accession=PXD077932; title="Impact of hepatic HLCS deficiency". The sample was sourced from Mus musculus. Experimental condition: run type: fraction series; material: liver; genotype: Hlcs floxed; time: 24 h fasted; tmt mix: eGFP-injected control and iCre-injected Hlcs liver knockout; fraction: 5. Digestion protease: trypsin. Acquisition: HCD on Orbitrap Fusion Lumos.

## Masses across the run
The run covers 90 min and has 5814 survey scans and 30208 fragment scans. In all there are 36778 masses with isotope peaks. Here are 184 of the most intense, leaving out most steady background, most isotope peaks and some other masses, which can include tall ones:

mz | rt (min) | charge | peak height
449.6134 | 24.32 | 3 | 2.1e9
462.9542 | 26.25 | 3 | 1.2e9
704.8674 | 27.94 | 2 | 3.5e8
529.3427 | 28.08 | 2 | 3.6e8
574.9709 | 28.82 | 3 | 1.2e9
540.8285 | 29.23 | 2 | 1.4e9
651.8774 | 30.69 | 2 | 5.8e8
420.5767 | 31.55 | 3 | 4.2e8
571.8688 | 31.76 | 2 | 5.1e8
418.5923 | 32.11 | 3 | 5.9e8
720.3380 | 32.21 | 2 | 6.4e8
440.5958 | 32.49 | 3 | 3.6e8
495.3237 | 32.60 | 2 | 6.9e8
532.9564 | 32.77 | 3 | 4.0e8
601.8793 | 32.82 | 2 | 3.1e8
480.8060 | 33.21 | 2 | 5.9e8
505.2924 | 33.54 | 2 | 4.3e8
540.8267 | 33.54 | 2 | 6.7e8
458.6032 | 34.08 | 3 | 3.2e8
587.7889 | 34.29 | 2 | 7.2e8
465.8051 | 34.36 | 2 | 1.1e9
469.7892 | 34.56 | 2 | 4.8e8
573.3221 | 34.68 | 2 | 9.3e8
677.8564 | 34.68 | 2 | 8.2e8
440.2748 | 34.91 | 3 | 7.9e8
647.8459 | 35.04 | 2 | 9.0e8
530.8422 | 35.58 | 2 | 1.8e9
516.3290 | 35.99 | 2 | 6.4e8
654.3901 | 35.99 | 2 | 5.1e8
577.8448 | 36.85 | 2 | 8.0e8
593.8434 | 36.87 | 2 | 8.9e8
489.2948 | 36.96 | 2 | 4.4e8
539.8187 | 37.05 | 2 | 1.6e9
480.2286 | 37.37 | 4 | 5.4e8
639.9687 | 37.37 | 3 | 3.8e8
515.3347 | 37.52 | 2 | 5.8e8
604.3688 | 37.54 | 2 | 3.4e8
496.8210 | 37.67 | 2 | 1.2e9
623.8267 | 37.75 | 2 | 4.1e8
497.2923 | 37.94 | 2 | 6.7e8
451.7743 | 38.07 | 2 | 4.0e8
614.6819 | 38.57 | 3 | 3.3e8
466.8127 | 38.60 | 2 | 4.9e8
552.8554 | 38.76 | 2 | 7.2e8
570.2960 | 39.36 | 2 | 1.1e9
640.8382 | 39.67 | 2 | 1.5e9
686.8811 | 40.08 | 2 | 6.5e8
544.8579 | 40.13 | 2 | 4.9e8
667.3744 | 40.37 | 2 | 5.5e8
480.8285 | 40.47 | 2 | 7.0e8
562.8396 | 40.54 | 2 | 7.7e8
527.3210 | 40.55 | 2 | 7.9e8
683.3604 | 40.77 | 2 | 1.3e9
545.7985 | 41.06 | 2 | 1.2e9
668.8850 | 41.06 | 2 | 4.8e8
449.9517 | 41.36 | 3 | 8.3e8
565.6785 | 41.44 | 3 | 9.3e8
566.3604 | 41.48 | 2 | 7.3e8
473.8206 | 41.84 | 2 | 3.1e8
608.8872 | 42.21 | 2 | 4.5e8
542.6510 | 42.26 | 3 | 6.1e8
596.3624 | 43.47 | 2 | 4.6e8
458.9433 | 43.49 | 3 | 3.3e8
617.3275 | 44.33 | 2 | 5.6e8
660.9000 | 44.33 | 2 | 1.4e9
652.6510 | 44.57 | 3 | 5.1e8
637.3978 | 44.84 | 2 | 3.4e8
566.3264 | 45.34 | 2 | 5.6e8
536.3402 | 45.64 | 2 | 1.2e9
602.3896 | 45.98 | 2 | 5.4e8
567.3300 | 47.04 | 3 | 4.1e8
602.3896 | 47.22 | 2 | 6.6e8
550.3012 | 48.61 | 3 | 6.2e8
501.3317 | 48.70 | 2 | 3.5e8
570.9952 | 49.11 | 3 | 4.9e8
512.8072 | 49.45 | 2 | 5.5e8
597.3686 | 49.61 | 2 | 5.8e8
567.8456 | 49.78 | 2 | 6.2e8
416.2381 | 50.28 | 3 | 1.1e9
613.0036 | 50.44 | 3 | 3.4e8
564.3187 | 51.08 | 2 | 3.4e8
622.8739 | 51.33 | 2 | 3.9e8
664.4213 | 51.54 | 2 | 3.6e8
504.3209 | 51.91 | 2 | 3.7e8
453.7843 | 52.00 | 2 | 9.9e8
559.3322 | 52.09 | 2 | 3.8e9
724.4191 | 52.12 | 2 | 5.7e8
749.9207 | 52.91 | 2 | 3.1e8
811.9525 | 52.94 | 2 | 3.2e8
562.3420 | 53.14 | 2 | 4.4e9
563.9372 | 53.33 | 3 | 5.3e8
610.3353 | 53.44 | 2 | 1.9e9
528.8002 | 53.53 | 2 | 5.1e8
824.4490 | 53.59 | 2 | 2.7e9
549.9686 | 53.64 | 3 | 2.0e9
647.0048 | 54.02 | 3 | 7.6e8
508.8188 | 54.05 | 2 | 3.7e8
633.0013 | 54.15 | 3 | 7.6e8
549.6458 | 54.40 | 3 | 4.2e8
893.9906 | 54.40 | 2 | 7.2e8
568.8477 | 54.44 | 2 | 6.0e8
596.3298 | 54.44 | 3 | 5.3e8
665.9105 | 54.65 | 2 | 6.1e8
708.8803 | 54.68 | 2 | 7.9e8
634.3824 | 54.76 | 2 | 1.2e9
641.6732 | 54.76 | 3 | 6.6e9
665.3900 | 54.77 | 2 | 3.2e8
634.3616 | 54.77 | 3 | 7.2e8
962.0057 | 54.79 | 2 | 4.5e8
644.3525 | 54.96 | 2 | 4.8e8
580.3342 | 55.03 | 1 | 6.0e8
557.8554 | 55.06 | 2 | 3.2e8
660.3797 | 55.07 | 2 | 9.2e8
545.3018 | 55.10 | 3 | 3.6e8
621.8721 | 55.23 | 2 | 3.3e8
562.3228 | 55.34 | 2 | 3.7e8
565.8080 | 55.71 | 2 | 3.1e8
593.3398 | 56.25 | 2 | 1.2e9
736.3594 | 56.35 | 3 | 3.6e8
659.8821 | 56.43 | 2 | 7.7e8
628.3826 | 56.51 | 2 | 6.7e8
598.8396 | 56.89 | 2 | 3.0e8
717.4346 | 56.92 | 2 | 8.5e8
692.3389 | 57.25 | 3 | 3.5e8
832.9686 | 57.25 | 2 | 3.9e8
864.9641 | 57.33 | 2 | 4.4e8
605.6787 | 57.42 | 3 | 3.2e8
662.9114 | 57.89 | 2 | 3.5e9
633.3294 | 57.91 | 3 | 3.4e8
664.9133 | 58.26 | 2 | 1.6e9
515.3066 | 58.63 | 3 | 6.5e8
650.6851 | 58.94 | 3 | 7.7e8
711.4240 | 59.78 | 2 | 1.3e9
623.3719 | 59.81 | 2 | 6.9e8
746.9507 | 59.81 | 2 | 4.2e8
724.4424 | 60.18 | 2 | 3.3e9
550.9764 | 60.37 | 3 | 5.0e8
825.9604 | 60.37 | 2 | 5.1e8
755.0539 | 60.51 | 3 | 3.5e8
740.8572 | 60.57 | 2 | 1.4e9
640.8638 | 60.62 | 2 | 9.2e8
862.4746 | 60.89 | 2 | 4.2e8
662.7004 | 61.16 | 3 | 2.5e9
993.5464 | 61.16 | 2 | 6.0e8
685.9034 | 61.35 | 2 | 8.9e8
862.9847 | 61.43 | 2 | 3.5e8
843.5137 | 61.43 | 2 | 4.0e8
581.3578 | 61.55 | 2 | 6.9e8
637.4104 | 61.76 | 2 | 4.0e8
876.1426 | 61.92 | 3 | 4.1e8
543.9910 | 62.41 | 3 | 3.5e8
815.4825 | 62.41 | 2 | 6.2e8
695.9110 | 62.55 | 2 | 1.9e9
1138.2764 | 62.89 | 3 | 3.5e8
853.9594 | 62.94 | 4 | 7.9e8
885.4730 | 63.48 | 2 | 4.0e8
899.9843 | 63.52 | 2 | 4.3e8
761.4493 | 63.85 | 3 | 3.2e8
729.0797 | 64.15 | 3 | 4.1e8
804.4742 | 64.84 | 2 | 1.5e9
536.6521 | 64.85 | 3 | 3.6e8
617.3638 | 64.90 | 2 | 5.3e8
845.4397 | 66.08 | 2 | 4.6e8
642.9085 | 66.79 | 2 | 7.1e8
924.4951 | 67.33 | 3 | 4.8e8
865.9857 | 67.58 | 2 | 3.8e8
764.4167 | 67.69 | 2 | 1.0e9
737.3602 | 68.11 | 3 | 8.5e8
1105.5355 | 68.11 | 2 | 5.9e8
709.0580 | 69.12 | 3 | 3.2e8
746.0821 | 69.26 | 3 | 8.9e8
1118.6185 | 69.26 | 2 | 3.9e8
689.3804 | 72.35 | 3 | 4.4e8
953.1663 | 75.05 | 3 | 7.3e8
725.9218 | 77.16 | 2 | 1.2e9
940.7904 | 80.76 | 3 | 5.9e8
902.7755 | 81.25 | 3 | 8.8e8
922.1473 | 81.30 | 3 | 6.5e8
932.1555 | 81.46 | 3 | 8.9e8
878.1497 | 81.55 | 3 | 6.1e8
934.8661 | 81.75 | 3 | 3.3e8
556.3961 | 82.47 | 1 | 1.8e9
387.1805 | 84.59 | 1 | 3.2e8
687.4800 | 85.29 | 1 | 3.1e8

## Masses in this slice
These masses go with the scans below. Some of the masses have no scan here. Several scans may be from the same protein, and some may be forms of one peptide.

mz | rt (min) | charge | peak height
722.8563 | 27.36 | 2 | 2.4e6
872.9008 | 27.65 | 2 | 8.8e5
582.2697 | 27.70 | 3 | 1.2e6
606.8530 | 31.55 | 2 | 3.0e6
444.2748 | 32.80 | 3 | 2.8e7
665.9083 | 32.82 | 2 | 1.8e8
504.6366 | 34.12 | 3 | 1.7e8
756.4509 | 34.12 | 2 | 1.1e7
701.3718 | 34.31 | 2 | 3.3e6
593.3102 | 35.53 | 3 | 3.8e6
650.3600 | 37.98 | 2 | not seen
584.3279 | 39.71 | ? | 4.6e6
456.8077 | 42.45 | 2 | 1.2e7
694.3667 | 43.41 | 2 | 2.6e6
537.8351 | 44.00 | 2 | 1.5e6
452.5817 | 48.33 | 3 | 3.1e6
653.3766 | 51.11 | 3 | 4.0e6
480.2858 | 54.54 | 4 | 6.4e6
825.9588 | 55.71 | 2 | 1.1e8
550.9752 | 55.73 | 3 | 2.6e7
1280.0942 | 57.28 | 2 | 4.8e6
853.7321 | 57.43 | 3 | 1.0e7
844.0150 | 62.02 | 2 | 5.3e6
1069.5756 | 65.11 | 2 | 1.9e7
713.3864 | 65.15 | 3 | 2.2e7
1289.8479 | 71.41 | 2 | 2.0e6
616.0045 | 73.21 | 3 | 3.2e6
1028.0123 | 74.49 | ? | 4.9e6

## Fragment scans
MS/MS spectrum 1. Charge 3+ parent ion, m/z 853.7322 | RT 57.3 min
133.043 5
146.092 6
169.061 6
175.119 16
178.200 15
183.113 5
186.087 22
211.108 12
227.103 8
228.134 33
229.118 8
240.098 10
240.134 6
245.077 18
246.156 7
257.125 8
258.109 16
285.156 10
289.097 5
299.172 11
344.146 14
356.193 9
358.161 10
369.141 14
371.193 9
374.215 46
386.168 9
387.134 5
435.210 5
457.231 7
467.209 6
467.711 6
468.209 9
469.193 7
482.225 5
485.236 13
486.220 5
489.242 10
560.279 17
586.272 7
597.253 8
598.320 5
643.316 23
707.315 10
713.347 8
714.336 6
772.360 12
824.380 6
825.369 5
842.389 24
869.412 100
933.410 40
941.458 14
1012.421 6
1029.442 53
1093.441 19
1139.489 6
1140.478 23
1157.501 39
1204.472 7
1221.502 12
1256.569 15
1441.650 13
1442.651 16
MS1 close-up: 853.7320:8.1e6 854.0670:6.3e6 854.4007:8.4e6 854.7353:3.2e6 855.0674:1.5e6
Putative peptide: VQQEIDEVIGQVQC(cam)PEM(ox)ADQAR
P(correct): 99%
Source protein: Cytochrome P450 (Cyp2d22, Q9JKY7)
Labelled peaks:
* 133.04 = imm. C(cam)
* 175.12 = y1
* 211.11 = b2-NH3
* 228.13 = b2
* 246.16 = y2
* 285.16 = GQV internal
* 299.17 = IGQ internal
* 344.15 = DEV internal
* 356.19 = b3
* 358.16 = EID internal
* 371.19 = QEI internal
* 374.22 = y3
* 386.17 = QQE internal
* 387.13 = C(cam)PE internal
* 435.21 = y8-CH4SO++
* 457.23 = IDEV internal
* 467.21 = y8++
* 467.71 = y8++ isotope
* 468.21 = b4-NH3
* 485.24 = b4
* 486.22 = QEID internal
* 489.24 = y4
* 560.28 = y5
* 598.32 = b5
* 643.32 = y6-CH4SO
* 707.32 = y6
* 713.35 = b6
* 772.36 = y7-CH4SO
* 824.38 = b7-H2O
* 825.37 = b7-NH3
* 842.39 = b7
* 869.41 = y8-CH4SO
* 933.41 = y8
* 941.46 = b8
* 1029.44 = y9-CH4SO
* 1093.44 = y9
* 1157.50 = y10-CH4SO
* 1204.47 = y10-NH3
* 1221.50 = y10
* 1256.57 = y11-CH4SO
* 1441.65 = y13-CH4SO
* 1442.65 = y13-CH4SO isotope

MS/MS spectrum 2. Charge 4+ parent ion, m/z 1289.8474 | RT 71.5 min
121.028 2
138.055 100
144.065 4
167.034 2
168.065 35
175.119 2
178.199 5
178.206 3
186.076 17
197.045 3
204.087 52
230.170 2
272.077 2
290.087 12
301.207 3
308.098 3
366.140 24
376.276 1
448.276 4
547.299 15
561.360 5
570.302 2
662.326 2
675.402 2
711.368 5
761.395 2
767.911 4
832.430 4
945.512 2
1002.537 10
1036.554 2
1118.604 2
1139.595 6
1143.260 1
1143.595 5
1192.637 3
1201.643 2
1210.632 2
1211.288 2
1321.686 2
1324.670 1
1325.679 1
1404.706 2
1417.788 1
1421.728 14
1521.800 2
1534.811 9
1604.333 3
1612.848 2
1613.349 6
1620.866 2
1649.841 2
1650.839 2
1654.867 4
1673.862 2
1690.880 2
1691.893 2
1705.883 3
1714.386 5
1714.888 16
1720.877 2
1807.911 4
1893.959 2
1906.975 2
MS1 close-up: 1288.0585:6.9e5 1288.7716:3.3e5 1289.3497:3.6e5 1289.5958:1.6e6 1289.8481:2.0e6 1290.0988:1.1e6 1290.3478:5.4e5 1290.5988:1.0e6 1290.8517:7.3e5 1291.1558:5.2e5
Putative peptide: (tmt)-AFIN(HexNAc4Hex5NeuGc1)GTGVETVVSADLPNAHGLAVDWVSR with an M+2 precursor
P(correct): 90%
Source protein: Prolow-density lipoprotein receptor-related protein 1 (Lrp1, Q91ZX7)
Labelled peaks:
* 138.06 = ox HexNAc fragment
* 144.07 = ox HexNAc fragment
* 168.07 = ox HexNAc-2H2O
* 175.12 = y1
* 186.08 = ox HexNAc-H2O
* 204.09 = ox HexNAc
* 230.17 = whole tag
* 290.09 = ox NeuGc-H2O
* 301.21 = b1
* 308.10 = ox NeuGc
* 366.14 = ox HexHexNAc
* 448.28 = b2
* 547.30 = y4
* 561.36 = b3
* 570.30 = y10++
* 662.33 = y5
* 675.40 = b4
* 711.37 = y13++
* 761.40 = y6
* 767.91 = y14++
* 832.43 = y7
* 945.51 = y8
* 1002.54 = y9
* 1118.60 = b9
* 1139.60 = y10
* 1143.26 = Y1+++
* 1143.60 = Y1+++ isotope
* 1201.64 = b10-H2O
* 1210.63 = y11
* 1324.67 = y12
* 1325.68 = y12 isotope
* 1404.71 = y13-NH3
* 1417.79 = b12
* 1421.73 = y13
* 1534.81 = y14
* 1612.85 = Y0++
* 1613.35 = Y0++ isotope
* 1649.84 = y15
* 1650.84 = y15 isotope
* 1673.86 = b15-NH3
* 1690.88 = b15
* 1691.89 = b15 isotope
* 1714.39 = Y1++
* 1714.89 = Y1++ isotope
* 1720.88 = y16
* 1807.91 = y17
* 1906.98 = y18

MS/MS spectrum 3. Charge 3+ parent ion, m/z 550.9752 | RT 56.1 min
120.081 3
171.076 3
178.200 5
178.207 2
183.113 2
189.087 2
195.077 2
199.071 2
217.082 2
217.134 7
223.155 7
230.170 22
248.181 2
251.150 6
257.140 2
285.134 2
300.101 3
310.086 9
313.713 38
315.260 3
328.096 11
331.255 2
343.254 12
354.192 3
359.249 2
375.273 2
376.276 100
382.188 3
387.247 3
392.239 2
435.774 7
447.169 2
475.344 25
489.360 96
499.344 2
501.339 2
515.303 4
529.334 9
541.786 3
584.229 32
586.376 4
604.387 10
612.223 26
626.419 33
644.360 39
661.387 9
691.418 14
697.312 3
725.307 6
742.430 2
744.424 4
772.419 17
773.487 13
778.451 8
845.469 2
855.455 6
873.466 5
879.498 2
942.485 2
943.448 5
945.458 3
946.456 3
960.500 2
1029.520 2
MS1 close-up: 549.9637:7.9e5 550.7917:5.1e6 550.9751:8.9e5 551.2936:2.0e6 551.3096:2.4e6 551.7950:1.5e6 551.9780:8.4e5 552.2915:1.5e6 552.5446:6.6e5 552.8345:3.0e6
Putative peptide: (tmt)-LWDQTSSEVK(tmt)
P(correct): 99%
Source protein: Retinol dehydrogenase 7 (Rdh7, O88451)
Labelled peaks:
* 230.17 = whole tag
* 315.26 = a1
* 343.25 = b1
* 359.25 = y1-NH3
* 376.28 = y1
* 475.34 = y2
* 501.34 = a2
* 529.33 = b2
* 586.38 = y3-H2O
* 604.39 = y3
* 644.36 = b3
* 691.42 = y4
* 744.42 = a4
* 772.42 = b4
* 778.45 = y5
* 845.47 = a5
* 855.46 = b5-H2O
* 873.47 = b5
* 879.50 = y6
* 942.49 = b6-H2O
* 960.50 = b6
* 1029.52 = b7-H2O

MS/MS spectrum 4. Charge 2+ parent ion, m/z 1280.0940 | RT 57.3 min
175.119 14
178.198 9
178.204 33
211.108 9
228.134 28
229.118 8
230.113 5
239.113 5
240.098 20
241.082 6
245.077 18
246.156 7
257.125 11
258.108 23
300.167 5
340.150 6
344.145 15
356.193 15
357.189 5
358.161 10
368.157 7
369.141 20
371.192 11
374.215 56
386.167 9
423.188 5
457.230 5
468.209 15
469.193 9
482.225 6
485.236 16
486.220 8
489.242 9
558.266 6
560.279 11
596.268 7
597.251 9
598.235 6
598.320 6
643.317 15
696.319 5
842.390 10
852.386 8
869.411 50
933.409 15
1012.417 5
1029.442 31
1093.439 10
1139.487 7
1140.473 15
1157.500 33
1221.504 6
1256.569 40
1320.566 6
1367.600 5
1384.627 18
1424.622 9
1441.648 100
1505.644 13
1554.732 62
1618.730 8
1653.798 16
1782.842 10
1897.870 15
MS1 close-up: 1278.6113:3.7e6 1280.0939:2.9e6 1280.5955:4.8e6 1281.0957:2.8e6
Same neutral mass as scan 1, at another charge and at about the same time. The peaks in common include that scan's y1, y2, y3, y4, y5, y8, y9 and y10.
Putative peptide: VQQEIDEVIGQVQC(cam)PEM(ox)ADQAR
P(correct): 95%
Source protein: Cytochrome P450 (Cyp2d22, Q9JKY7)
Labelled peaks:
* 175.12 = y1
* 211.11 = b2-NH3
* 228.13 = b2
* 246.16 = y2
* 340.15 = EID-H2O internal
* 344.15 = DEV internal
* 356.19 = b3
* 357.19 = y3-NH3
* 358.16 = EID internal
* 368.16 = QQE-H2O internal
* 371.19 = QEI internal
* 374.22 = y3
* 386.17 = QQE internal
* 457.23 = IDEV internal
* 468.21 = b4-NH3
* 485.24 = b4
* 486.22 = QEID internal
* 489.24 = y4
* 560.28 = y5
* 598.32 = b5
* 643.32 = y6-CH4SO
* 696.32 = b6-NH3
* 842.39 = b7
* 869.41 = y8-CH4SO
* 933.41 = y8
* 1029.44 = y9-CH4SO
* 1093.44 = y9
* 1157.50 = y10-CH4SO
* 1221.50 = y10
* 1256.57 = y11-CH4SO
* 1320.57 = y11
* 1384.63 = y12-CH4SO
* 1441.65 = y13-CH4SO
* 1505.64 = y13
* 1554.73 = y14-CH4SO
* 1618.73 = y14
* 1653.80 = y15-CH4SO
* 1782.84 = y16-CH4SO
* 1897.87 = y17-CH4SO

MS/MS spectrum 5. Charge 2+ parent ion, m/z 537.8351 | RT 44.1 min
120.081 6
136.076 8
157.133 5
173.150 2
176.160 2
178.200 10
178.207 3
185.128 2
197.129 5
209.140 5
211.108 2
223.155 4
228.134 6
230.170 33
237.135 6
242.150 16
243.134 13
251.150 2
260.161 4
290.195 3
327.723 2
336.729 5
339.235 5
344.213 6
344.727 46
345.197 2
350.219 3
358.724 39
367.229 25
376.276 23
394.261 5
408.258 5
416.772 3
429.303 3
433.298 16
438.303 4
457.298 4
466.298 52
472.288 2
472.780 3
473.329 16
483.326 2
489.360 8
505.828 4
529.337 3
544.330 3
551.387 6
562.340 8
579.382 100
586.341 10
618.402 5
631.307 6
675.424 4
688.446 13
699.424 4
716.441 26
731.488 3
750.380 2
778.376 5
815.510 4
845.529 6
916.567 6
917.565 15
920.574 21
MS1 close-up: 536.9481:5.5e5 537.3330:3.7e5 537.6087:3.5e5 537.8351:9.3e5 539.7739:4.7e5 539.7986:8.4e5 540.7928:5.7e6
Putative peptide: (tmt)-HVLHVQL
P(correct): 95%
Source protein: Delta(3,5)-Delta(2,4)-dienoyl-CoA isomerase, mitochondrial (Ech1, O35459)
Labelled peaks:
* 209.14 = HV-CO internal
* 223.16 = LH-CO internal
* 228.13 = VQ internal
* 230.17 = whole tag
* 237.14 = HV internal
* 242.15 = y2-H2O
* 243.13 = y2-NH3
* 251.15 = LH internal
* 260.16 = y2
* 339.24 = a1
* 350.22 = VLH internal
* 358.72 = b4++
* 367.23 = b1
* 408.26 = b5++
* 438.30 = a2
* 466.30 = b2
* 472.29 = b6++
* 551.39 = a3
* 579.38 = b3
* 688.45 = a4
* 716.44 = b4
* 815.51 = b5

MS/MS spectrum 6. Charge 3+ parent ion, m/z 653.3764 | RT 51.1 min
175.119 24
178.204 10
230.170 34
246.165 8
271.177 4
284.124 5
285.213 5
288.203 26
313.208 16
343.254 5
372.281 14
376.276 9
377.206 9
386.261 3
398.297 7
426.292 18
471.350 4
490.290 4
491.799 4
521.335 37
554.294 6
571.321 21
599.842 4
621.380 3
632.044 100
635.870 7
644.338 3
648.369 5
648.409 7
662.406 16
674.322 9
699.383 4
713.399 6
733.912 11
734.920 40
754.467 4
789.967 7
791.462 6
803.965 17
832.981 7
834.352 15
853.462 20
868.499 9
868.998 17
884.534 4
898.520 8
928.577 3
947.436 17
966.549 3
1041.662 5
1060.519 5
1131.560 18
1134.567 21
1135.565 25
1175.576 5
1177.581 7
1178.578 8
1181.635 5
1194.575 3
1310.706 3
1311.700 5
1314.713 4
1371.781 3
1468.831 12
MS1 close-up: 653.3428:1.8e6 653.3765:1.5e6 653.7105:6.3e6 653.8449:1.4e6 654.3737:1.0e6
Putative peptide: (tmt)-M(ox)IPTNDLK(tmt)PGELR
P(correct): 99%
Source protein: Cytochrome c oxidase subunit 2 (Mtco2, P00405)
Labelled peaks:
* 175.12 = y1
* 230.17 = whole tag
* 271.18 = y2-NH3
* 284.12 = PGE internal
* 288.20 = y2
* 377.21 = b1
* 426.29 = b2-CH4SO
* 490.29 = b2
* 521.34 = y7++
* 554.29 = y5-NH3
* 571.32 = y5
* 632.04 = p-CH4SO+++
* 635.87 = y9++
* 734.92 = y11++
* 791.46 = y12++
* 853.46 = b6-CH4SO
* 898.52 = PTNDLK(tmt) internal
* 928.58 = y6
* 966.55 = b7-CH4SO
* 1041.66 = y7
* 1371.78 = y10
* 1468.83 = y11

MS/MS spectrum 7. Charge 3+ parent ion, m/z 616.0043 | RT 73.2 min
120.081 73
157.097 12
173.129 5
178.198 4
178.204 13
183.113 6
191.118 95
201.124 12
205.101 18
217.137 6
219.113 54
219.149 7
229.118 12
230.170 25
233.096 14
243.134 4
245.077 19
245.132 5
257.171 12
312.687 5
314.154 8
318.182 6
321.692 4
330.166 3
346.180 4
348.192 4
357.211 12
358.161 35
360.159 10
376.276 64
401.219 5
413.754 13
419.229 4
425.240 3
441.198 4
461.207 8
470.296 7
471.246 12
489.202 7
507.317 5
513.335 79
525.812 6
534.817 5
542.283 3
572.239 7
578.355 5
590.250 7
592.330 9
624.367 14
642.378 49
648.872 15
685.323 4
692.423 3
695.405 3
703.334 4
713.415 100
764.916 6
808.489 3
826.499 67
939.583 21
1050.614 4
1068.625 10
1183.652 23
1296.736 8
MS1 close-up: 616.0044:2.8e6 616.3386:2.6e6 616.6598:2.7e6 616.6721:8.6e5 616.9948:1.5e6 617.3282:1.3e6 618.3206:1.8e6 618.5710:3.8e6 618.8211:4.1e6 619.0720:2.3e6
Putative peptide: AFVTMLDELLAEHK(tmt)
P(correct): 99%
Source protein: Cytochrome P450 (Cyp2d22, Q9JKY7)
Labelled peaks:
* 120.08 = imm. F
* 173.13 = VT-CO internal
* 183.11 = VT-H2O internal
* 191.12 = a2
* 201.12 = VT internal
* 205.10 = TM-CO internal
* 217.14 = ML-CO internal
* 219.11 = b2
* 229.12 = LD internal
* 230.17 = whole tag
* 233.10 = TM internal
* 243.13 = EL internal
* 245.08 = DE internal
* 245.13 = ML internal
* 257.17 = y2++
* 312.69 = y3-H2O++
* 318.18 = b3
* 321.69 = y3++
* 346.18 = TML internal
* 348.19 = FVT internal
* 357.21 = y4++
* 358.16 = LDE internal
* 360.16 = MLD internal
* 376.28 = y1
* 401.22 = b4-H2O
* 413.75 = y5++
* 419.23 = b4
* 461.21 = TMLD internal
* 470.30 = y6++
* 471.25 = LDEL internal
* 489.20 = MLDE internal
* 513.34 = y2
* 525.81 = y7-H2O++
* 534.82 = y7++
* 592.33 = y8++
* 624.37 = y3-H2O
* 642.38 = y3
* 648.87 = y9++
* 695.41 = y4-H2O
* 713.42 = y4
* 764.92 = y11++
* 808.49 = y5-H2O
* 826.50 = y5
* 939.58 = y6
* 1050.61 = y7-H2O
* 1068.63 = y7
* 1183.65 = y8
* 1296.74 = y9

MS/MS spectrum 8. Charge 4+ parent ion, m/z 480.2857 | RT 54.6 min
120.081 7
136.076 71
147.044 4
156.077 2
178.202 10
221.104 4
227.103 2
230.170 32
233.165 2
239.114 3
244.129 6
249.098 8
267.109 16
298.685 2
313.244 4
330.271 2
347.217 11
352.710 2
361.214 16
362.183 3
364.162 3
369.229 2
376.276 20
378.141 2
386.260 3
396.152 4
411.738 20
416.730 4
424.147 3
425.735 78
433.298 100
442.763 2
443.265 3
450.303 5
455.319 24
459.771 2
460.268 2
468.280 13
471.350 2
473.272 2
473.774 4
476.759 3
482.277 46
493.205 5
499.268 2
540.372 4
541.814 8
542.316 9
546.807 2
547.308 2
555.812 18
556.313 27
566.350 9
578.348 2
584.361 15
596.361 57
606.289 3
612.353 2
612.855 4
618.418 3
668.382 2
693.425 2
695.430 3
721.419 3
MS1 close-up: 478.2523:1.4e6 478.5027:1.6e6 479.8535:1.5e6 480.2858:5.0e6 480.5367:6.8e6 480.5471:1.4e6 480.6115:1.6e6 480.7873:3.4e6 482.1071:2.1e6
Putative peptide: K(tmt)PEHELFLVYGK(tmt)
P(correct): 95%
Alternatives: (tmt)-KPEHELFLVYGK(tmt) (5%)
The peaks do not settle the modification site.
Source protein: Prolow-density lipoprotein receptor-related protein 1 (Lrp1, Q91ZX7)
Labelled peaks, taking the likeliest candidate:
* 120.08 = imm. F
* 136.08 = imm. Y
* 227.10 = PE internal
* 230.17 = whole tag
* 239.11 = EH-CO internal
* 249.10 = EH-H2O internal
* 267.11 = EH internal
* 298.69 = y3++
* 330.27 = a1
* 361.21 = b4++
* 364.16 = PEH internal
* 376.28 = y1
* 378.14 = EHE-H2O internal
* 396.15 = EHE internal
* 416.73 = b5-H2O++
* 425.74 = b5++
* 433.30 = y2
* 455.32 = b2
* 473.27 = b6-H2O++
* 482.28 = b6++
* 493.21 = PEHE internal
* 546.81 = b7-H2O++
* 547.31 = b7-H2O++ isotope
* 555.81 = b7++
* 566.35 = b3-H2O
* 578.35 = y3-H2O
* 584.36 = b3
* 596.36 = y3
* 606.29 = PEHEL internal
* 612.35 = b8++
* 693.43 = a4
* 695.43 = y4
* 721.42 = b4

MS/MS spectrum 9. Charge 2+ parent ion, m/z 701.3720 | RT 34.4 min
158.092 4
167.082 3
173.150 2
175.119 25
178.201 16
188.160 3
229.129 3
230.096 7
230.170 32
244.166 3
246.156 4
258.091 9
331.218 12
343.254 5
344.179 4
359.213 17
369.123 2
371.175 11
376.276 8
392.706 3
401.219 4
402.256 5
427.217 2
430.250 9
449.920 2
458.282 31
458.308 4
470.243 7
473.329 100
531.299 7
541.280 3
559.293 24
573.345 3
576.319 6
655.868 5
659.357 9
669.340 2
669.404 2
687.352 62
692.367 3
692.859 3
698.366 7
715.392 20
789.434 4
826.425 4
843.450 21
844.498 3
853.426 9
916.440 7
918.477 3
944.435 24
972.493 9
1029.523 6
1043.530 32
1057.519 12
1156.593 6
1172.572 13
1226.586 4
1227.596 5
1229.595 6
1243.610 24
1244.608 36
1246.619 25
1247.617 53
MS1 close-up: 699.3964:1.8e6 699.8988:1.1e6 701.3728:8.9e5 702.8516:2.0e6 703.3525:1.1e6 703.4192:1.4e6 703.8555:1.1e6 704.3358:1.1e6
Putative peptide: (tmt)-EAEQPC(cam)LVAR
P(correct): 99%
Source protein: Opioid growth factor receptor (Ogfr, Q99PG2)
Labelled peaks:
* 158.09 = y1-NH3
* 175.12 = y1
* 229.13 = y2-NH3
* 230.10 = PC(cam)-CO internal
* 230.17 = whole tag
* 246.16 = y2
* 258.09 = PC(cam) internal
* 331.22 = a1
* 359.21 = b1
* 371.18 = PC(cam)L internal
* 402.26 = a2
* 430.25 = b2
* 458.31 = y4
* 470.24 = PC(cam)LV internal
* 531.30 = a3
* 541.28 = b3-H2O
* 559.29 = b3
* 659.36 = a4
* 669.34 = b4-H2O
* 687.35 = b4
* 692.37 = p-H2O++
* 692.86 = p-NH3++
* 698.37 = y6-NH3
* 715.39 = y6
* 826.43 = y7-NH3
* 843.45 = y7
* 916.44 = a6
* 944.44 = b6
* 972.49 = y8
* 1029.52 = a7
* 1043.53 = y9
* 1057.52 = b7
* 1156.59 = b8

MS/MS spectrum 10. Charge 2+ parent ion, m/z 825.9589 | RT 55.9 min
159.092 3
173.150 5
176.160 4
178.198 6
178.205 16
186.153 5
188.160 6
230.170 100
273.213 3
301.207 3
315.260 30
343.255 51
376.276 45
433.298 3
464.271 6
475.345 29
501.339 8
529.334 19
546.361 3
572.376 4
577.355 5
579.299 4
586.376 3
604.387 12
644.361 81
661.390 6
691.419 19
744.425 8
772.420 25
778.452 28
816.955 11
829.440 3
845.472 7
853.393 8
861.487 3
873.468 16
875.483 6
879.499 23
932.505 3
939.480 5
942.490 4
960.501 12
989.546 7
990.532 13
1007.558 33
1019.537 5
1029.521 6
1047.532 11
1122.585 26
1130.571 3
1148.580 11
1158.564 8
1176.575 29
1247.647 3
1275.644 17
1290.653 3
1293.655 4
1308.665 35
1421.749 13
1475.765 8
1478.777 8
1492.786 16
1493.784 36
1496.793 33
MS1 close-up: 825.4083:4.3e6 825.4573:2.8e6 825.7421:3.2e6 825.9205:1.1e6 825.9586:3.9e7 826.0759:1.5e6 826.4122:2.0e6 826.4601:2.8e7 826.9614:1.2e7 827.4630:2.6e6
Same neutral mass as scan 3, at another charge and at about the same time. Recurring here: scan 3's b5, b6, y1, y2, y3, y4, y5 and y6.
Putative peptide: (tmt)-LWDQTSSEVK(tmt)
P(correct): 99%
Source protein: Retinol dehydrogenase 7 (Rdh7, O88451)
Labelled peaks:
* 159.09 = imm. W
* 230.17 = whole tag
* 315.26 = a1
* 343.26 = b1
* 376.28 = y1
* 475.35 = y2
* 501.34 = a2
* 529.33 = b2
* 586.38 = y3-H2O
* 604.39 = y3
* 644.36 = b3
* 691.42 = y4
* 744.43 = a4
* 772.42 = b4
* 778.45 = y5
* 816.96 = p-H2O++
* 845.47 = a5
* 861.49 = y6-H2O
* 873.47 = b5
* 879.50 = y6
* 932.51 = a6
* 942.49 = b6-H2O
* 960.50 = b6
* 989.55 = y7-H2O
* 990.53 = y7-NH3
* 1007.56 = y7
* 1019.54 = a7
* 1029.52 = b7-H2O
* 1047.53 = b7
* 1122.59 = y8
* 1148.58 = a8
* 1158.56 = b8-H2O
* 1176.58 = b8
* 1247.65 = a9
* 1275.64 = b9
* 1290.65 = y9-H2O
* 1308.67 = y9

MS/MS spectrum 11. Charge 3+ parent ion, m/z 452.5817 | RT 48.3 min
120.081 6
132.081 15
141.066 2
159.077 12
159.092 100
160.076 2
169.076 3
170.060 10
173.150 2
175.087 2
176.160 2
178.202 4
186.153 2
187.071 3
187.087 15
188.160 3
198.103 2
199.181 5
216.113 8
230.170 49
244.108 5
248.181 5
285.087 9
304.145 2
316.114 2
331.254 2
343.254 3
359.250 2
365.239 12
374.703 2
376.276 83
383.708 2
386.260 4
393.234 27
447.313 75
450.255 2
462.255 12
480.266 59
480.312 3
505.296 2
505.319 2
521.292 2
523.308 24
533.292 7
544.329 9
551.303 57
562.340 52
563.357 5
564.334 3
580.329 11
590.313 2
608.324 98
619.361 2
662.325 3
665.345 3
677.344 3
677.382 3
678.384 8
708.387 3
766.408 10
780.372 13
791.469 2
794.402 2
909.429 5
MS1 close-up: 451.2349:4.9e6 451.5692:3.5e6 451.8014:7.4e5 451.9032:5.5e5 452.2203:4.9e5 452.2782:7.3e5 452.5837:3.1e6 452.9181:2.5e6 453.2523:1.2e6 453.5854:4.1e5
Putative peptide: (tmt)-YSAGWDAK(tmt)
P(correct): 99%
Source protein: Retinol dehydrogenase 7 (Rdh7, O88451) (or a close relative)
Labelled peaks:
* 141.07 = SA-H2O internal
* 159.08 = SA internal
* 159.09 = imm. W
* 187.07 = DA internal
* 216.11 = GW-CO internal
* 230.17 = whole tag
* 244.11 = GW internal
* 359.25 = y1-NH3
* 365.24 = a1
* 376.28 = y1
* 393.23 = b1
* 447.31 = y2
* 462.26 = b2-H2O
* 480.27 = b2
* 523.31 = a3
* 533.29 = b3-H2O
* 544.33 = y3-H2O
* 551.30 = b3
* 562.34 = y3
* 580.33 = a4
* 590.31 = b4-H2O
* 608.32 = b4
* 766.41 = a5
* 794.40 = b5
* 909.43 = b6

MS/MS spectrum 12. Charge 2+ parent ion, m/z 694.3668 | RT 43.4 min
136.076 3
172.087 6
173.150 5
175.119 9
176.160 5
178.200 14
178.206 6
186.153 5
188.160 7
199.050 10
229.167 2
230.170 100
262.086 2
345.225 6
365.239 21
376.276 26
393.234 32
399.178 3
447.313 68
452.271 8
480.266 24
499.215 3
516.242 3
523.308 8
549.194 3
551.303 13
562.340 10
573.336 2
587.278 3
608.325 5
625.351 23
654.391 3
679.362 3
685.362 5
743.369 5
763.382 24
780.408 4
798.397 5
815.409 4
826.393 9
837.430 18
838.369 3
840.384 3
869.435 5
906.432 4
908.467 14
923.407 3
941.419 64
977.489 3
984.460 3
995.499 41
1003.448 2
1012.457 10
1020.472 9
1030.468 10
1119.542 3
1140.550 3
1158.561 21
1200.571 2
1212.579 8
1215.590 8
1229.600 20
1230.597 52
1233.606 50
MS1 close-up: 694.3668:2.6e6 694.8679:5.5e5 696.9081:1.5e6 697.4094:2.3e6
Against scan 11, this peptide measures about 32.00 Da heavier. Recurring here: that scan's b1, b2, b3, b4, y1, y2 and y3. Shifted by that mass: scan 11's b5 to 826.39, b6 to 941.42.
Putative peptide: (tmt)-YSAGW(diox)DAK(tmt)
P(correct): 90%
Source protein: Retinol dehydrogenase 7 (Rdh7, O88451) (or a close relative)
Labelled peaks:
* 136.08 = imm. Y
* 230.17 = whole tag
* 365.24 = a1
* 376.28 = y1
* 393.23 = b1
* 447.31 = y2
* 452.27 = a2
* 480.27 = b2
* 523.31 = a3
* 551.30 = b3
* 562.34 = y3
* 608.33 = b4
* 685.36 = p-H2O++
* 763.38 = y4-NH3
* 780.41 = y4
* 798.40 = a5
* 826.39 = b5
* 837.43 = y5
* 908.47 = y6
* 923.41 = b6-H2O
* 941.42 = b6
* 977.49 = y7-H2O
* 984.46 = a7
* 995.50 = y7
* 1012.46 = b7

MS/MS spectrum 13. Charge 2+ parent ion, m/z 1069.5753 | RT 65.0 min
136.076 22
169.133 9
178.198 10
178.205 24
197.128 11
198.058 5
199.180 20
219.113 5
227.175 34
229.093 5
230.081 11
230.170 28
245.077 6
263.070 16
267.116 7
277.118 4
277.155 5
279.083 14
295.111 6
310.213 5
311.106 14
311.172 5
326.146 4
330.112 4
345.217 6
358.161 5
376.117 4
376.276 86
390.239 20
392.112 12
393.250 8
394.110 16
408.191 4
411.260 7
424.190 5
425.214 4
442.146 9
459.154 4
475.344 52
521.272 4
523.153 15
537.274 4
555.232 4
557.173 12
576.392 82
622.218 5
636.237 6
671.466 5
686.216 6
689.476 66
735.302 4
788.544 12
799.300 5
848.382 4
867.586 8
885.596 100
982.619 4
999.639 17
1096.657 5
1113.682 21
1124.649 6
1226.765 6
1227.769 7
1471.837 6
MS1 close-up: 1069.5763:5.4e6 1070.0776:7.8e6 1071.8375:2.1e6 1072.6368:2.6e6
Putative peptide: ILYM(ox)MDEINNPVLTVK(tmt)
P(correct): 65%
Alternatives: ILYMM(ox)DEINNPVLTVK(tmt) (30%)
The peaks do not settle the modification site.
Source protein: Cytochrome c oxidase subunit 2 (Mtco2, P00405)
Labelled peaks, taking the likeliest candidate:
* 136.08 = imm. Y
* 169.13 = PV-CO internal
* 197.13 = PV internal
* 199.18 = a2
* 227.18 = b2
* 229.09 = NN internal
* 230.17 = whole tag
* 245.08 = DE internal
* 277.16 = LY internal
* 279.08 = M(ox)M internal
* 310.21 = PVL internal
* 311.11 = YM(ox) internal
* 311.17 = NPV internal
* 326.15 = NNP internal
* 358.16 = DEI internal
* 376.12 = MDE internal
* 376.28 = y1
* 390.24 = b3
* 394.11 = M(ox)MD internal
* 411.26 = PVLT internal
* 424.19 = LYM(ox) internal
* 425.21 = NNPV internal
* 442.15 = YM(ox)M internal
* 475.34 = y2
* 523.15 = M(ox)MDE internal
* 537.27 = b4
* 555.23 = LYM(ox)M internal
* 557.17 = YM(ox)MD internal
* 576.39 = y3
* 671.47 = y4-H2O
* 689.48 = y4
* 788.54 = y5
* 848.38 = b7-CH4SO
* 867.59 = y6-H2O
* 885.60 = y6
* 982.62 = y7-NH3
* 999.64 = y7
* 1096.66 = y8-NH3
* 1113.68 = y8
* 1226.77 = y9
* 1227.77 = y9 isotope

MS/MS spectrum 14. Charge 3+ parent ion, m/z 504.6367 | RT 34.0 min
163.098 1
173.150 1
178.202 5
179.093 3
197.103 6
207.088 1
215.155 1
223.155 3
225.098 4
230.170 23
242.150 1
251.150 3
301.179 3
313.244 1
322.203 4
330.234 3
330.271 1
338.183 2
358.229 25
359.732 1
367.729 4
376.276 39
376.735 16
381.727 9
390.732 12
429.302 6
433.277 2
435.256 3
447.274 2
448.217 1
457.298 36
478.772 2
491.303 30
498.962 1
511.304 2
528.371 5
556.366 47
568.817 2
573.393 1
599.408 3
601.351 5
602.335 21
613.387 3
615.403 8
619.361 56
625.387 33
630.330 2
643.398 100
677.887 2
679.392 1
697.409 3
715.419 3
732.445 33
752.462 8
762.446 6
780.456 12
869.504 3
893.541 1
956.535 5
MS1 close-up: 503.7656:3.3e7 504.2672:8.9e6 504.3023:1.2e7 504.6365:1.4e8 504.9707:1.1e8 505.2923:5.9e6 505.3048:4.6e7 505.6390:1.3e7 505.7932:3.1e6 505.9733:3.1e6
Putative peptide: (tmt)-QVVSHLQDK(tmt)
P(correct): 99%
Source protein: Retinol dehydrogenase 7 (Rdh7, O88451) (or a close relative)
Labelled peaks:
* 197.10 = SH-CO internal
* 207.09 = SH-H2O internal
* 223.16 = HL-CO internal
* 225.10 = SH internal
* 230.17 = whole tag
* 242.15 = LQ internal
* 251.15 = HL internal
* 301.18 = y3-H2O++
* 330.23 = a1
* 338.18 = SHL internal
* 358.23 = b1
* 376.28 = y1
* 381.73 = b5-H2O++
* 390.73 = b5++
* 429.30 = a2
* 435.26 = y5++
* 447.27 = b6++
* 457.30 = b2
* 478.77 = y6++
* 491.30 = y2
* 498.96 = p-NH3+++
* 511.30 = b7++
* 528.37 = a3
* 556.37 = b3
* 568.82 = b8++
* 601.35 = y3-H2O
* 602.34 = y3-NH3
* 615.40 = a4
* 619.36 = y3
* 625.39 = b4-H2O
* 643.40 = b4
* 715.42 = y4-NH3
* 732.45 = y4
* 752.46 = a5
* 762.45 = b5-H2O
* 780.46 = b5
* 869.50 = y5
* 893.54 = b6
* 956.54 = y6

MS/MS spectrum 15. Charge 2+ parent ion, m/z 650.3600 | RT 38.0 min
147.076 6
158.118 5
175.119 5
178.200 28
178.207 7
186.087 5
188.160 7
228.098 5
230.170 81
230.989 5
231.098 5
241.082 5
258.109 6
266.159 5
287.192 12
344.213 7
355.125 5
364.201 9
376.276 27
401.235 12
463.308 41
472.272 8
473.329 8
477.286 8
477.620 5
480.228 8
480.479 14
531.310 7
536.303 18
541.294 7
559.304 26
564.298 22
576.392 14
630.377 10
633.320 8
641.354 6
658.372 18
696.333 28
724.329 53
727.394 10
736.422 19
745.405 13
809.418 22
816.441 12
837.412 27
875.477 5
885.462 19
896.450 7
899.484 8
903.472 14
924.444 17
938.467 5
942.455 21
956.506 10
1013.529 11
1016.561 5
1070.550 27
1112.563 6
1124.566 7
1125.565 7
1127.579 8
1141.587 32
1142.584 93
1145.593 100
Putative peptide: (tmt)-GGGYC(cam)ISK(tmt)
P(correct): 99%
Source protein: Retinol dehydrogenase 7 (Rdh7, O88451) (or a close relative)
Labelled peaks:
* 230.17 = whole tag
* 287.19 = b1
* 344.21 = b2
* 376.28 = y1
* 401.24 = b3
* 463.31 = y2
* 536.30 = a4
* 564.30 = b4
* 576.39 = y3
* 641.35 = p-H2O++
* 696.33 = a5
* 724.33 = b5
* 736.42 = y4
* 809.42 = a6
* 837.41 = b6
* 896.45 = a7
* 899.48 = y5
* 924.44 = b7
* 956.51 = y6
* 1013.53 = y7

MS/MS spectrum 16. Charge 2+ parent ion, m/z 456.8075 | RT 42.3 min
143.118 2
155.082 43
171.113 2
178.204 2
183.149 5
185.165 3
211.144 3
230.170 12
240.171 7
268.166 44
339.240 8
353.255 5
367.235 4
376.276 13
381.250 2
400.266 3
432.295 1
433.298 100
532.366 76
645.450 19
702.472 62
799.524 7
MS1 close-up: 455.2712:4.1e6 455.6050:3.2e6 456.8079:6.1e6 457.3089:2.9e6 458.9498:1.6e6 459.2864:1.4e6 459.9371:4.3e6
Putative peptide: IPGLVGK(tmt)
P(correct): 99%
Source protein: Cytochrome P450 (Cyp2d22, Q9JKY7)
Labelled peaks:
* 143.12 = GL-CO internal
* 155.08 = PG internal
* 171.11 = GL internal
* 183.15 = a2
* 211.14 = b2
* 230.17 = whole tag
* 240.17 = a3
* 268.17 = b3
* 353.26 = a4
* 367.24 = PGLV internal
* 376.28 = y1
* 381.25 = b4
* 400.27 = y6++
* 433.30 = y2
* 532.37 = y3
* 645.45 = y4
* 702.47 = y5
* 799.52 = y6

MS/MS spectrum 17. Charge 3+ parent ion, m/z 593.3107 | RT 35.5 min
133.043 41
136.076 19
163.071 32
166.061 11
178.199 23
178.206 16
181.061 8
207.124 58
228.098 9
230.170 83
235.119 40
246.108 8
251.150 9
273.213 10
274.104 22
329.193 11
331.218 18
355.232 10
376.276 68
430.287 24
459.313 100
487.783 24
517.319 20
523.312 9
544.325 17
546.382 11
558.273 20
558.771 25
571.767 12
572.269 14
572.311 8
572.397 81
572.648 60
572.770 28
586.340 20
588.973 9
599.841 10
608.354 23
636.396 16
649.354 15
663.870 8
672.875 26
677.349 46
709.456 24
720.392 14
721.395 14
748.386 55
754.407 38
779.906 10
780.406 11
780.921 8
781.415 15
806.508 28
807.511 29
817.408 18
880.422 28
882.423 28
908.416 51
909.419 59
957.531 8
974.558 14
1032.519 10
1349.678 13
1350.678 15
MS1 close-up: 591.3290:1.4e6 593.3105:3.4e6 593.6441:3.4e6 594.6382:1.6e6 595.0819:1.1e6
Putative peptide: (tmt)-TVSC(cam)AC(cam)PHLM(ox)K(tmt)
P(correct): 99%
Source protein: Prolow-density lipoprotein receptor-related protein 1 (Lrp1, Q91ZX7)
Labelled peaks:
* 133.04 = imm. C(cam)
* 230.17 = whole tag
* 331.22 = b1
* 376.28 = y1
* 430.29 = b2
* 459.31 = y2-CH4SO
* 517.32 = b3
* 523.31 = y2
* 571.77 = b8++
* 572.27 = b8++ isotope
* 572.40 = y3-CH4SO
* 636.40 = y3
* 649.35 = a4
* 677.35 = b4
* 709.46 = y4-CH4SO
* 720.39 = a5
* 748.39 = b5
* 806.51 = y5-CH4SO
* 807.51 = y5-CH4SO isotope
* 880.42 = a6
* 908.42 = b6
* 909.42 = b6 isotope

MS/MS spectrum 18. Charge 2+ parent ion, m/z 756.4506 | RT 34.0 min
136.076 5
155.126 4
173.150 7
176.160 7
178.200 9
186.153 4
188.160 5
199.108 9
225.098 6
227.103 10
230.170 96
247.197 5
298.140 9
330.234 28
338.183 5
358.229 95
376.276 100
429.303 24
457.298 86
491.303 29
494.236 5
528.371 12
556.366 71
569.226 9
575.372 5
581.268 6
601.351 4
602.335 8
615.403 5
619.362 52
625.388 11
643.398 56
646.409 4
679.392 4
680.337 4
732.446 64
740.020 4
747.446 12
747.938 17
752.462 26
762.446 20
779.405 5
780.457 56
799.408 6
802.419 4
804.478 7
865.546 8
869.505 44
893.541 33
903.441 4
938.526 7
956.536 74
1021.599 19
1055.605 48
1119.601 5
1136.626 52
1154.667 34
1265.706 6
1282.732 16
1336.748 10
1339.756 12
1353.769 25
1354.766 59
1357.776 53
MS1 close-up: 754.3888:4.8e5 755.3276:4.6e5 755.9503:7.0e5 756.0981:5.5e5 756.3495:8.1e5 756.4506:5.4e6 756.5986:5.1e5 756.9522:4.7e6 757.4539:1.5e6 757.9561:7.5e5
The same neutral mass as scan 14, at another charge and at about the same time. Shared peaks include that scan's b5, b6, y1, y2, y3, y4, y5 and y6.
Putative peptide: (tmt)-QVVSHLQDK(tmt)
P(correct): 99%
Source protein: Retinol dehydrogenase 7 (Rdh7, O88451) (or a close relative)
Labelled peaks:
* 225.10 = SH internal
* 230.17 = whole tag
* 330.23 = a1
* 338.18 = SHL internal
* 358.23 = b1
* 376.28 = y1
* 429.30 = a2
* 457.30 = b2
* 491.30 = y2
* 494.24 = HLQD internal
* 528.37 = a3
* 556.37 = b3
* 601.35 = y3-H2O
* 602.34 = y3-NH3
* 615.40 = a4
* 619.36 = y3
* 625.39 = b4-H2O
* 643.40 = b4
* 732.45 = y4
* 747.45 = p-H2O++
* 747.94 = p-NH3++
* 752.46 = a5
* 762.45 = b5-H2O
* 780.46 = b5
* 865.55 = a6
* 869.51 = y5
* 893.54 = b6
* 938.53 = y6-H2O
* 956.54 = y6
* 1021.60 = b7
* 1055.61 = y7
* 1119.60 = b8-NH3
* 1136.63 = b8
* 1154.67 = y8

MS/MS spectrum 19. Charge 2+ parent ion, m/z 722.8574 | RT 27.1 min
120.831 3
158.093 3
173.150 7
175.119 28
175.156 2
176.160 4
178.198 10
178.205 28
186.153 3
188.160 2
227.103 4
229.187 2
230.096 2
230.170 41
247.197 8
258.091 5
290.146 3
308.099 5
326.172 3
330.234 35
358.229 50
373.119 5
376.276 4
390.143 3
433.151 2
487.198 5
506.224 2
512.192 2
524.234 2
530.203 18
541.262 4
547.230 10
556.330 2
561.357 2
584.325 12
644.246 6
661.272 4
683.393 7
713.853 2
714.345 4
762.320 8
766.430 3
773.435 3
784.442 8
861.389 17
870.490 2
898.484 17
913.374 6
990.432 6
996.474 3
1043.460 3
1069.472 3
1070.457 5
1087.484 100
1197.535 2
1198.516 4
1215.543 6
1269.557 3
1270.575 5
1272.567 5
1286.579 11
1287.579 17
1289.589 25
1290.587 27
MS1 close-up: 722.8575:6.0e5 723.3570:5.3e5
Putative peptide: (tmt)-QPEVTNPC(cam)DR
P(correct): 99%
Source protein: Prolow-density lipoprotein receptor-related protein 1 (Lrp1, Q91ZX7)
Labelled peaks:
* 158.09 = y1-NH3
* 175.12 = y1
* 227.10 = PE internal
* 230.10 = PC(cam)-CO internal
* 230.17 = whole tag
* 258.09 = PC(cam) internal
* 290.15 = y2
* 326.17 = PEV internal
* 330.23 = a1
* 358.23 = b1
* 373.12 = PC(cam)D internal
* 433.15 = y3-NH3
* 530.20 = y4-NH3
* 541.26 = PEVTN internal
* 547.23 = y4
* 556.33 = a3
* 584.33 = b3
* 644.25 = y5-NH3
* 661.27 = y5
* 683.39 = b4
* 713.85 = p-H2O++
* 714.35 = p-NH3++
* 762.32 = y6
* 766.43 = b5-H2O
* 784.44 = b5
* 861.39 = y7
* 870.49 = a6
* 898.48 = b6
* 990.43 = y8
* 1069.47 = y9-H2O
* 1070.46 = y9-NH3
* 1087.48 = y9

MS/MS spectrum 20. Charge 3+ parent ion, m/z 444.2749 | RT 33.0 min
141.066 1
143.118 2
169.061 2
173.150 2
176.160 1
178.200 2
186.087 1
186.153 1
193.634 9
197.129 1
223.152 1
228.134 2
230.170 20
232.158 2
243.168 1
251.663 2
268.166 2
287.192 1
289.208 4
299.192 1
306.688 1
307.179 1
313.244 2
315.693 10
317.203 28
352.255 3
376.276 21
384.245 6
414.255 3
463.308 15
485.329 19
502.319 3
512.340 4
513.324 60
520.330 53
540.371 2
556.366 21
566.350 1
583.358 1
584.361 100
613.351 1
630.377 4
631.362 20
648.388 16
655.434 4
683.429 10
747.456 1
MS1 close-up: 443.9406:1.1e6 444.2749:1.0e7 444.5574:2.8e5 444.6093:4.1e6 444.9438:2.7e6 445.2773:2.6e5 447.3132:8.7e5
Putative peptide: (tmt)-SPVAVQGSK(tmt)
P(correct): 99%
Source protein: Delta(3,5)-Delta(2,4)-dienoyl-CoA isomerase, mitochondrial (Ech1, O35459)
Labelled peaks:
* 186.09 = QG internal
* 197.13 = PV internal
* 223.15 = y2-H2O++
* 228.13 = VQ internal
* 230.17 = whole tag
* 232.16 = y2++
* 251.66 = y3-H2O++
* 268.17 = PVA internal
* 289.21 = a1
* 315.69 = y4-H2O++
* 317.20 = b1
* 376.28 = y1
* 414.26 = b2
* 463.31 = y2
* 485.33 = a3
* 502.32 = y3-H2O
* 513.32 = b3
* 520.33 = y3
* 556.37 = a4
* 566.35 = b4-H2O
* 584.36 = b4
* 630.38 = y4-H2O
* 631.36 = y4-NH3
* 648.39 = y4
* 655.43 = a5
* 683.43 = b5
* 747.46 = y5

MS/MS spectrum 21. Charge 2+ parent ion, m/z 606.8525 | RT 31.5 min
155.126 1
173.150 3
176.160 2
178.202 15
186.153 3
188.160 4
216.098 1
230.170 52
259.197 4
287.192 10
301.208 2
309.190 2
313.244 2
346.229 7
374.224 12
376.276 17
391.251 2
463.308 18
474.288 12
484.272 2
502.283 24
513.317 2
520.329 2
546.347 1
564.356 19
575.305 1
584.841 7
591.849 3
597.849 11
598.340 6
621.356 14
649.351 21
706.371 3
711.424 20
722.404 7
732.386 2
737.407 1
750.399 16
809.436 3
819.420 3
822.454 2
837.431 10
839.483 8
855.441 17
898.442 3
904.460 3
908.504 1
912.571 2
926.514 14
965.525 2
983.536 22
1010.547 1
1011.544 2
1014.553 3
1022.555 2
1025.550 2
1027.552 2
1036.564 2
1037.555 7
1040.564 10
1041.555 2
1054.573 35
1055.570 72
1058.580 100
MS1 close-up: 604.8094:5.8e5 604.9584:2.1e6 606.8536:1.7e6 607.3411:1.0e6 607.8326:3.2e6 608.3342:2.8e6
Putative peptide: (tmt)-GSQFTSK(tmt)
P(correct): 99%
Source protein: Structural maintenance of chromosomes protein 3 (Smc3, Q9CW03)
Labelled peaks:
* 230.17 = whole tag
* 259.20 = a1
* 287.19 = b1
* 346.23 = a2
* 374.22 = b2
* 376.28 = y1
* 463.31 = y2
* 474.29 = a3
* 484.27 = b3-H2O
* 502.28 = b3
* 546.35 = y3-H2O
* 564.36 = y3
* 597.85 = p-H2O++
* 598.34 = p-NH3++
* 621.36 = a4
* 649.35 = b4
* 711.42 = y4
* 722.40 = a5
* 732.39 = b5-H2O
* 750.40 = b5
* 809.44 = a6
* 819.42 = b6-H2O
* 822.45 = y5-NH3
* 837.43 = b6
* 839.48 = y5
* 908.50 = y6-H2O
* 926.51 = y6

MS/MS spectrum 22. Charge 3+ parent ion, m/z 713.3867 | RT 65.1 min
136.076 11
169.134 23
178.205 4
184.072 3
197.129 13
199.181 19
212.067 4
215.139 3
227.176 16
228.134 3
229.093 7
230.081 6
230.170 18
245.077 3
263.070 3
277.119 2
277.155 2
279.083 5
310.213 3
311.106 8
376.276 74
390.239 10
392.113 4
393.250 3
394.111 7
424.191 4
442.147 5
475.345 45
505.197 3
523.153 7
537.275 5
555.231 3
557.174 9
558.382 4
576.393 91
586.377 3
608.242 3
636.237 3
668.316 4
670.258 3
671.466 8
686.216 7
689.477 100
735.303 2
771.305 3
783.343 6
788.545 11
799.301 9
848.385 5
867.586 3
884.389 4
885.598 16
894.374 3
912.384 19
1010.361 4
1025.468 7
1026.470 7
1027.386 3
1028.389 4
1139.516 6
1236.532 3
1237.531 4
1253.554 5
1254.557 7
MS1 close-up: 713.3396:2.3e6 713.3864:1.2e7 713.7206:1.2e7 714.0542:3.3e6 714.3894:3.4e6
Putative peptide: ILYM(ox)MDEINNPVLTVK(tmt)
P(correct): 95%
Alternatives: ILYMM(ox)DEINNPVLTVK(tmt) (5%)
The peaks do not settle the modification site.
Source protein: Cytochrome c oxidase subunit 2 (Mtco2, P00405)
Labelled peaks, taking the likeliest candidate:
* 136.08 = imm. Y
* 169.13 = PV-CO internal
* 197.13 = PV internal
* 199.18 = a2
* 215.14 = LT internal
* 227.18 = b2
* 228.13 = IN internal
* 229.09 = NN internal
* 230.17 = whole tag
* 245.08 = DE internal
* 277.16 = LY internal
* 279.08 = M(ox)M internal
* 310.21 = PVL internal
* 311.11 = YM(ox) internal
* 376.28 = y1
* 390.24 = b3
* 394.11 = M(ox)MD internal
* 424.19 = LYM(ox) internal
* 442.15 = YM(ox)M internal
* 475.35 = y2
* 523.15 = M(ox)MDE internal
* 537.28 = b4
* 555.23 = LYM(ox)M internal
* 557.17 = YM(ox)MD internal
* 558.38 = y3-H2O
* 576.39 = y3
* 668.32 = b5
* 671.47 = y4-H2O
* 689.48 = y4
* 783.34 = b6
* 788.55 = y5
* 848.39 = b7-CH4SO
* 867.59 = y6-H2O
* 884.39 = a7
* 885.60 = y6
* 894.37 = b7-H2O
* 912.38 = b7
* 1025.47 = b8
* 1026.47 = b8 isotope
* 1139.52 = b9
* 1236.53 = b10-NH3
* 1237.53 = b10-NH3 isotope
* 1253.55 = b10
* 1254.56 = b10 isotope

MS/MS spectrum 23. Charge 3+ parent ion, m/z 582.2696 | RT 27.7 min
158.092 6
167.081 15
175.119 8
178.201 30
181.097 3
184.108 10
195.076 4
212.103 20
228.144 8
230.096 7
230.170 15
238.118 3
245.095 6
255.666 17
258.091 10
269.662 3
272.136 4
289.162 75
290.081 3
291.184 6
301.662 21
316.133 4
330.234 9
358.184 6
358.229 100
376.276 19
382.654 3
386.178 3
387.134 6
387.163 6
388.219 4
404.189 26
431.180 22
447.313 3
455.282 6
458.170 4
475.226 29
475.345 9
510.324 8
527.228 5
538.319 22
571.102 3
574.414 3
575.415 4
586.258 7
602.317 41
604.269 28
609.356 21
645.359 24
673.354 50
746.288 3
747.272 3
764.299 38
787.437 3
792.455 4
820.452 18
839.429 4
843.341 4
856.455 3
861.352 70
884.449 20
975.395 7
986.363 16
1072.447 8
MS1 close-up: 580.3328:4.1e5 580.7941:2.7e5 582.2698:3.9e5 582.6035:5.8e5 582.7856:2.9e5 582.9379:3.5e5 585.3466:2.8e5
Putative peptide: (tmt)-QPM(ox)APNPC(cam)EAN(deam)GGR
P(correct): 99%
Source protein: Prolow-density lipoprotein receptor-related protein 1 (Lrp1, Q91ZX7)
Labelled peaks:
* 158.09 = y1-NH3
* 175.12 = y1
* 184.11 = PN-CO internal
* 212.10 = PN internal
* 230.10 = PC(cam)-CO internal
* 230.17 = whole tag
* 238.12 = y5++
* 245.10 = PM(ox) internal
* 258.09 = PC(cam) internal
* 272.14 = y3-NH3
* 289.16 = y3
* 290.08 = C(cam)E internal
* 316.13 = PM(ox)A internal
* 330.23 = a1
* 358.23 = b1
* 382.65 = y7++
* 386.18 = y4-H2O
* 387.13 = PC(cam)E internal
* 387.16 = y4-NH3
* 404.19 = y4
* 431.18 = y8++
* 455.28 = b2
* 458.17 = PC(cam)EA internal
* 475.23 = y5
* 527.23 = PM(ox)APN internal
* 538.32 = b3-CH4SO
* 586.26 = y6-H2O
* 602.32 = b3
* 604.27 = y6
* 609.36 = b4-CH4SO
* 645.36 = a4
* 673.35 = b4
* 746.29 = y7-H2O
* 747.27 = y7-NH3
* 764.30 = y7
* 820.45 = b6-CH4SO
* 843.34 = y8-H2O
* 856.46 = a6
* 861.35 = y8
* 884.45 = b6
* 975.40 = y9
* 1072.45 = y10

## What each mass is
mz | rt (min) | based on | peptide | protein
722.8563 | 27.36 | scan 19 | (tmt)-QPEVTNPC(cam)DR | Lrp1
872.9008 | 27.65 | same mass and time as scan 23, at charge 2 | (tmt)-QPM(ox)APNPC(cam)EAN(deam)GGR | Lrp1
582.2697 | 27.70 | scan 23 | (tmt)-QPM(ox)APNPC(cam)EAN(deam)GGR | Lrp1
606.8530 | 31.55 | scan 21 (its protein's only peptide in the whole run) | (tmt)-GSQFTSK(tmt) | Smc3 (rests on one peptide)
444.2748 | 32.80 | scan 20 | (tmt)-SPVAVQGSK(tmt) | Ech1
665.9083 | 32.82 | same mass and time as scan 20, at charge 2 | (tmt)-SPVAVQGSK(tmt) | Ech1
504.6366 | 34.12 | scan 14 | (tmt)-QVVSHLQDK(tmt) | Rdh7 (or a close relative)
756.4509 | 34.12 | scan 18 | (tmt)-QVVSHLQDK(tmt) | Rdh7 (or a close relative)
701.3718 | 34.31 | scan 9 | (tmt)-EAEQPC(cam)LVAR | Ogfr
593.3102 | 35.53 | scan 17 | (tmt)-TVSC(cam)AC(cam)PHLM(ox)K(tmt) | Lrp1
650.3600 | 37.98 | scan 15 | (tmt)-GGGYC(cam)ISK(tmt) | Rdh7 (or a close relative)
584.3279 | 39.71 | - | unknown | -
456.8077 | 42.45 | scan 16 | IPGLVGK(tmt) | Cyp2d22
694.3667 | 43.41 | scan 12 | (tmt)-YSAGW(diox)DAK(tmt) | Rdh7 (or a close relative)
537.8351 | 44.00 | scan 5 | (tmt)-HVLHVQL | Ech1
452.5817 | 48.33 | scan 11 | (tmt)-YSAGWDAK(tmt) | Rdh7 (or a close relative)
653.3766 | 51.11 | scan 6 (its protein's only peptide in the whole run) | (tmt)-M(ox)IPTNDLK(tmt)PGELR | Mtco2 (rests on one peptide)
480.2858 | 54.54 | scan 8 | K(tmt)PEHELFLVYGK(tmt) (site uncertain) | Lrp1
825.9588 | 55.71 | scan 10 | (tmt)-LWDQTSSEVK(tmt) | Rdh7
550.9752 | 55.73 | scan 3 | (tmt)-LWDQTSSEVK(tmt) | Rdh7
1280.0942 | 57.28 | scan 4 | VQQEIDEVIGQVQC(cam)PEM(ox)ADQAR | Cyp2d22
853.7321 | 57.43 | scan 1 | VQQEIDEVIGQVQC(cam)PEM(ox)ADQAR | Cyp2d22
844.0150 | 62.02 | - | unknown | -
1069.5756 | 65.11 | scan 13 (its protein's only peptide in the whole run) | ILYM(ox)MDEINNPVLTVK(tmt) (site uncertain) | Mtco2 (rests on one peptide)
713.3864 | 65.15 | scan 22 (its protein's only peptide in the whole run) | ILYM(ox)MDEINNPVLTVK(tmt) (site uncertain) | Mtco2 (rests on one peptide)
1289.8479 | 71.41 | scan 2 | (tmt)-AFIN(HexNAc4Hex5NeuGc1)GTGVETVVSADLPNAHGLAVDWVSR with an M+2 precursor | Lrp1
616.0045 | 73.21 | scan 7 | AFVTMLDELLAEHK(tmt) | Cyp2d22
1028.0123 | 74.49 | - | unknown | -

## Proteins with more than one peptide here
- Scans 1, 4, 7 and 16: 3 peptides of Cytochrome P450 (Cyp2d22, Q9JKY7). These scans cover residues 236-242, 249-262 and 334-355 of its 500 residues.
- Scans 2, 8, 17, 19 and 23: 5 peptides of Prolow-density lipoprotein receptor-related protein 1 (Lrp1, Q91ZX7). These scans cover residues 522-533, 1534-1547, 1561-1571, 1643-1671 and 4145-4154 of its 4545 residues.
- Scans 3, 10, 11, 12, 14, 15 and 18: 4 peptides of Retinol dehydrogenase 7 (Rdh7, O88451). These scans cover residues 22-30, 172-179, 225-234 and 280-287 of its 316 residues. 3 of the peptides could also come from a close relative.
- Scans 5 and 20: 2 peptides of Delta(3,5)-Delta(2,4)-dienoyl-CoA isomerase, mitochondrial (Ech1, O35459). These scans cover residues 65-71 and 267-275 of its 327 residues.
- Scans 6, 13 and 22: 2 peptides of Cytochrome c oxidase subunit 2 (Mtco2, P00405). These scans cover residues 83-98 and 122-134 of its 227 residues.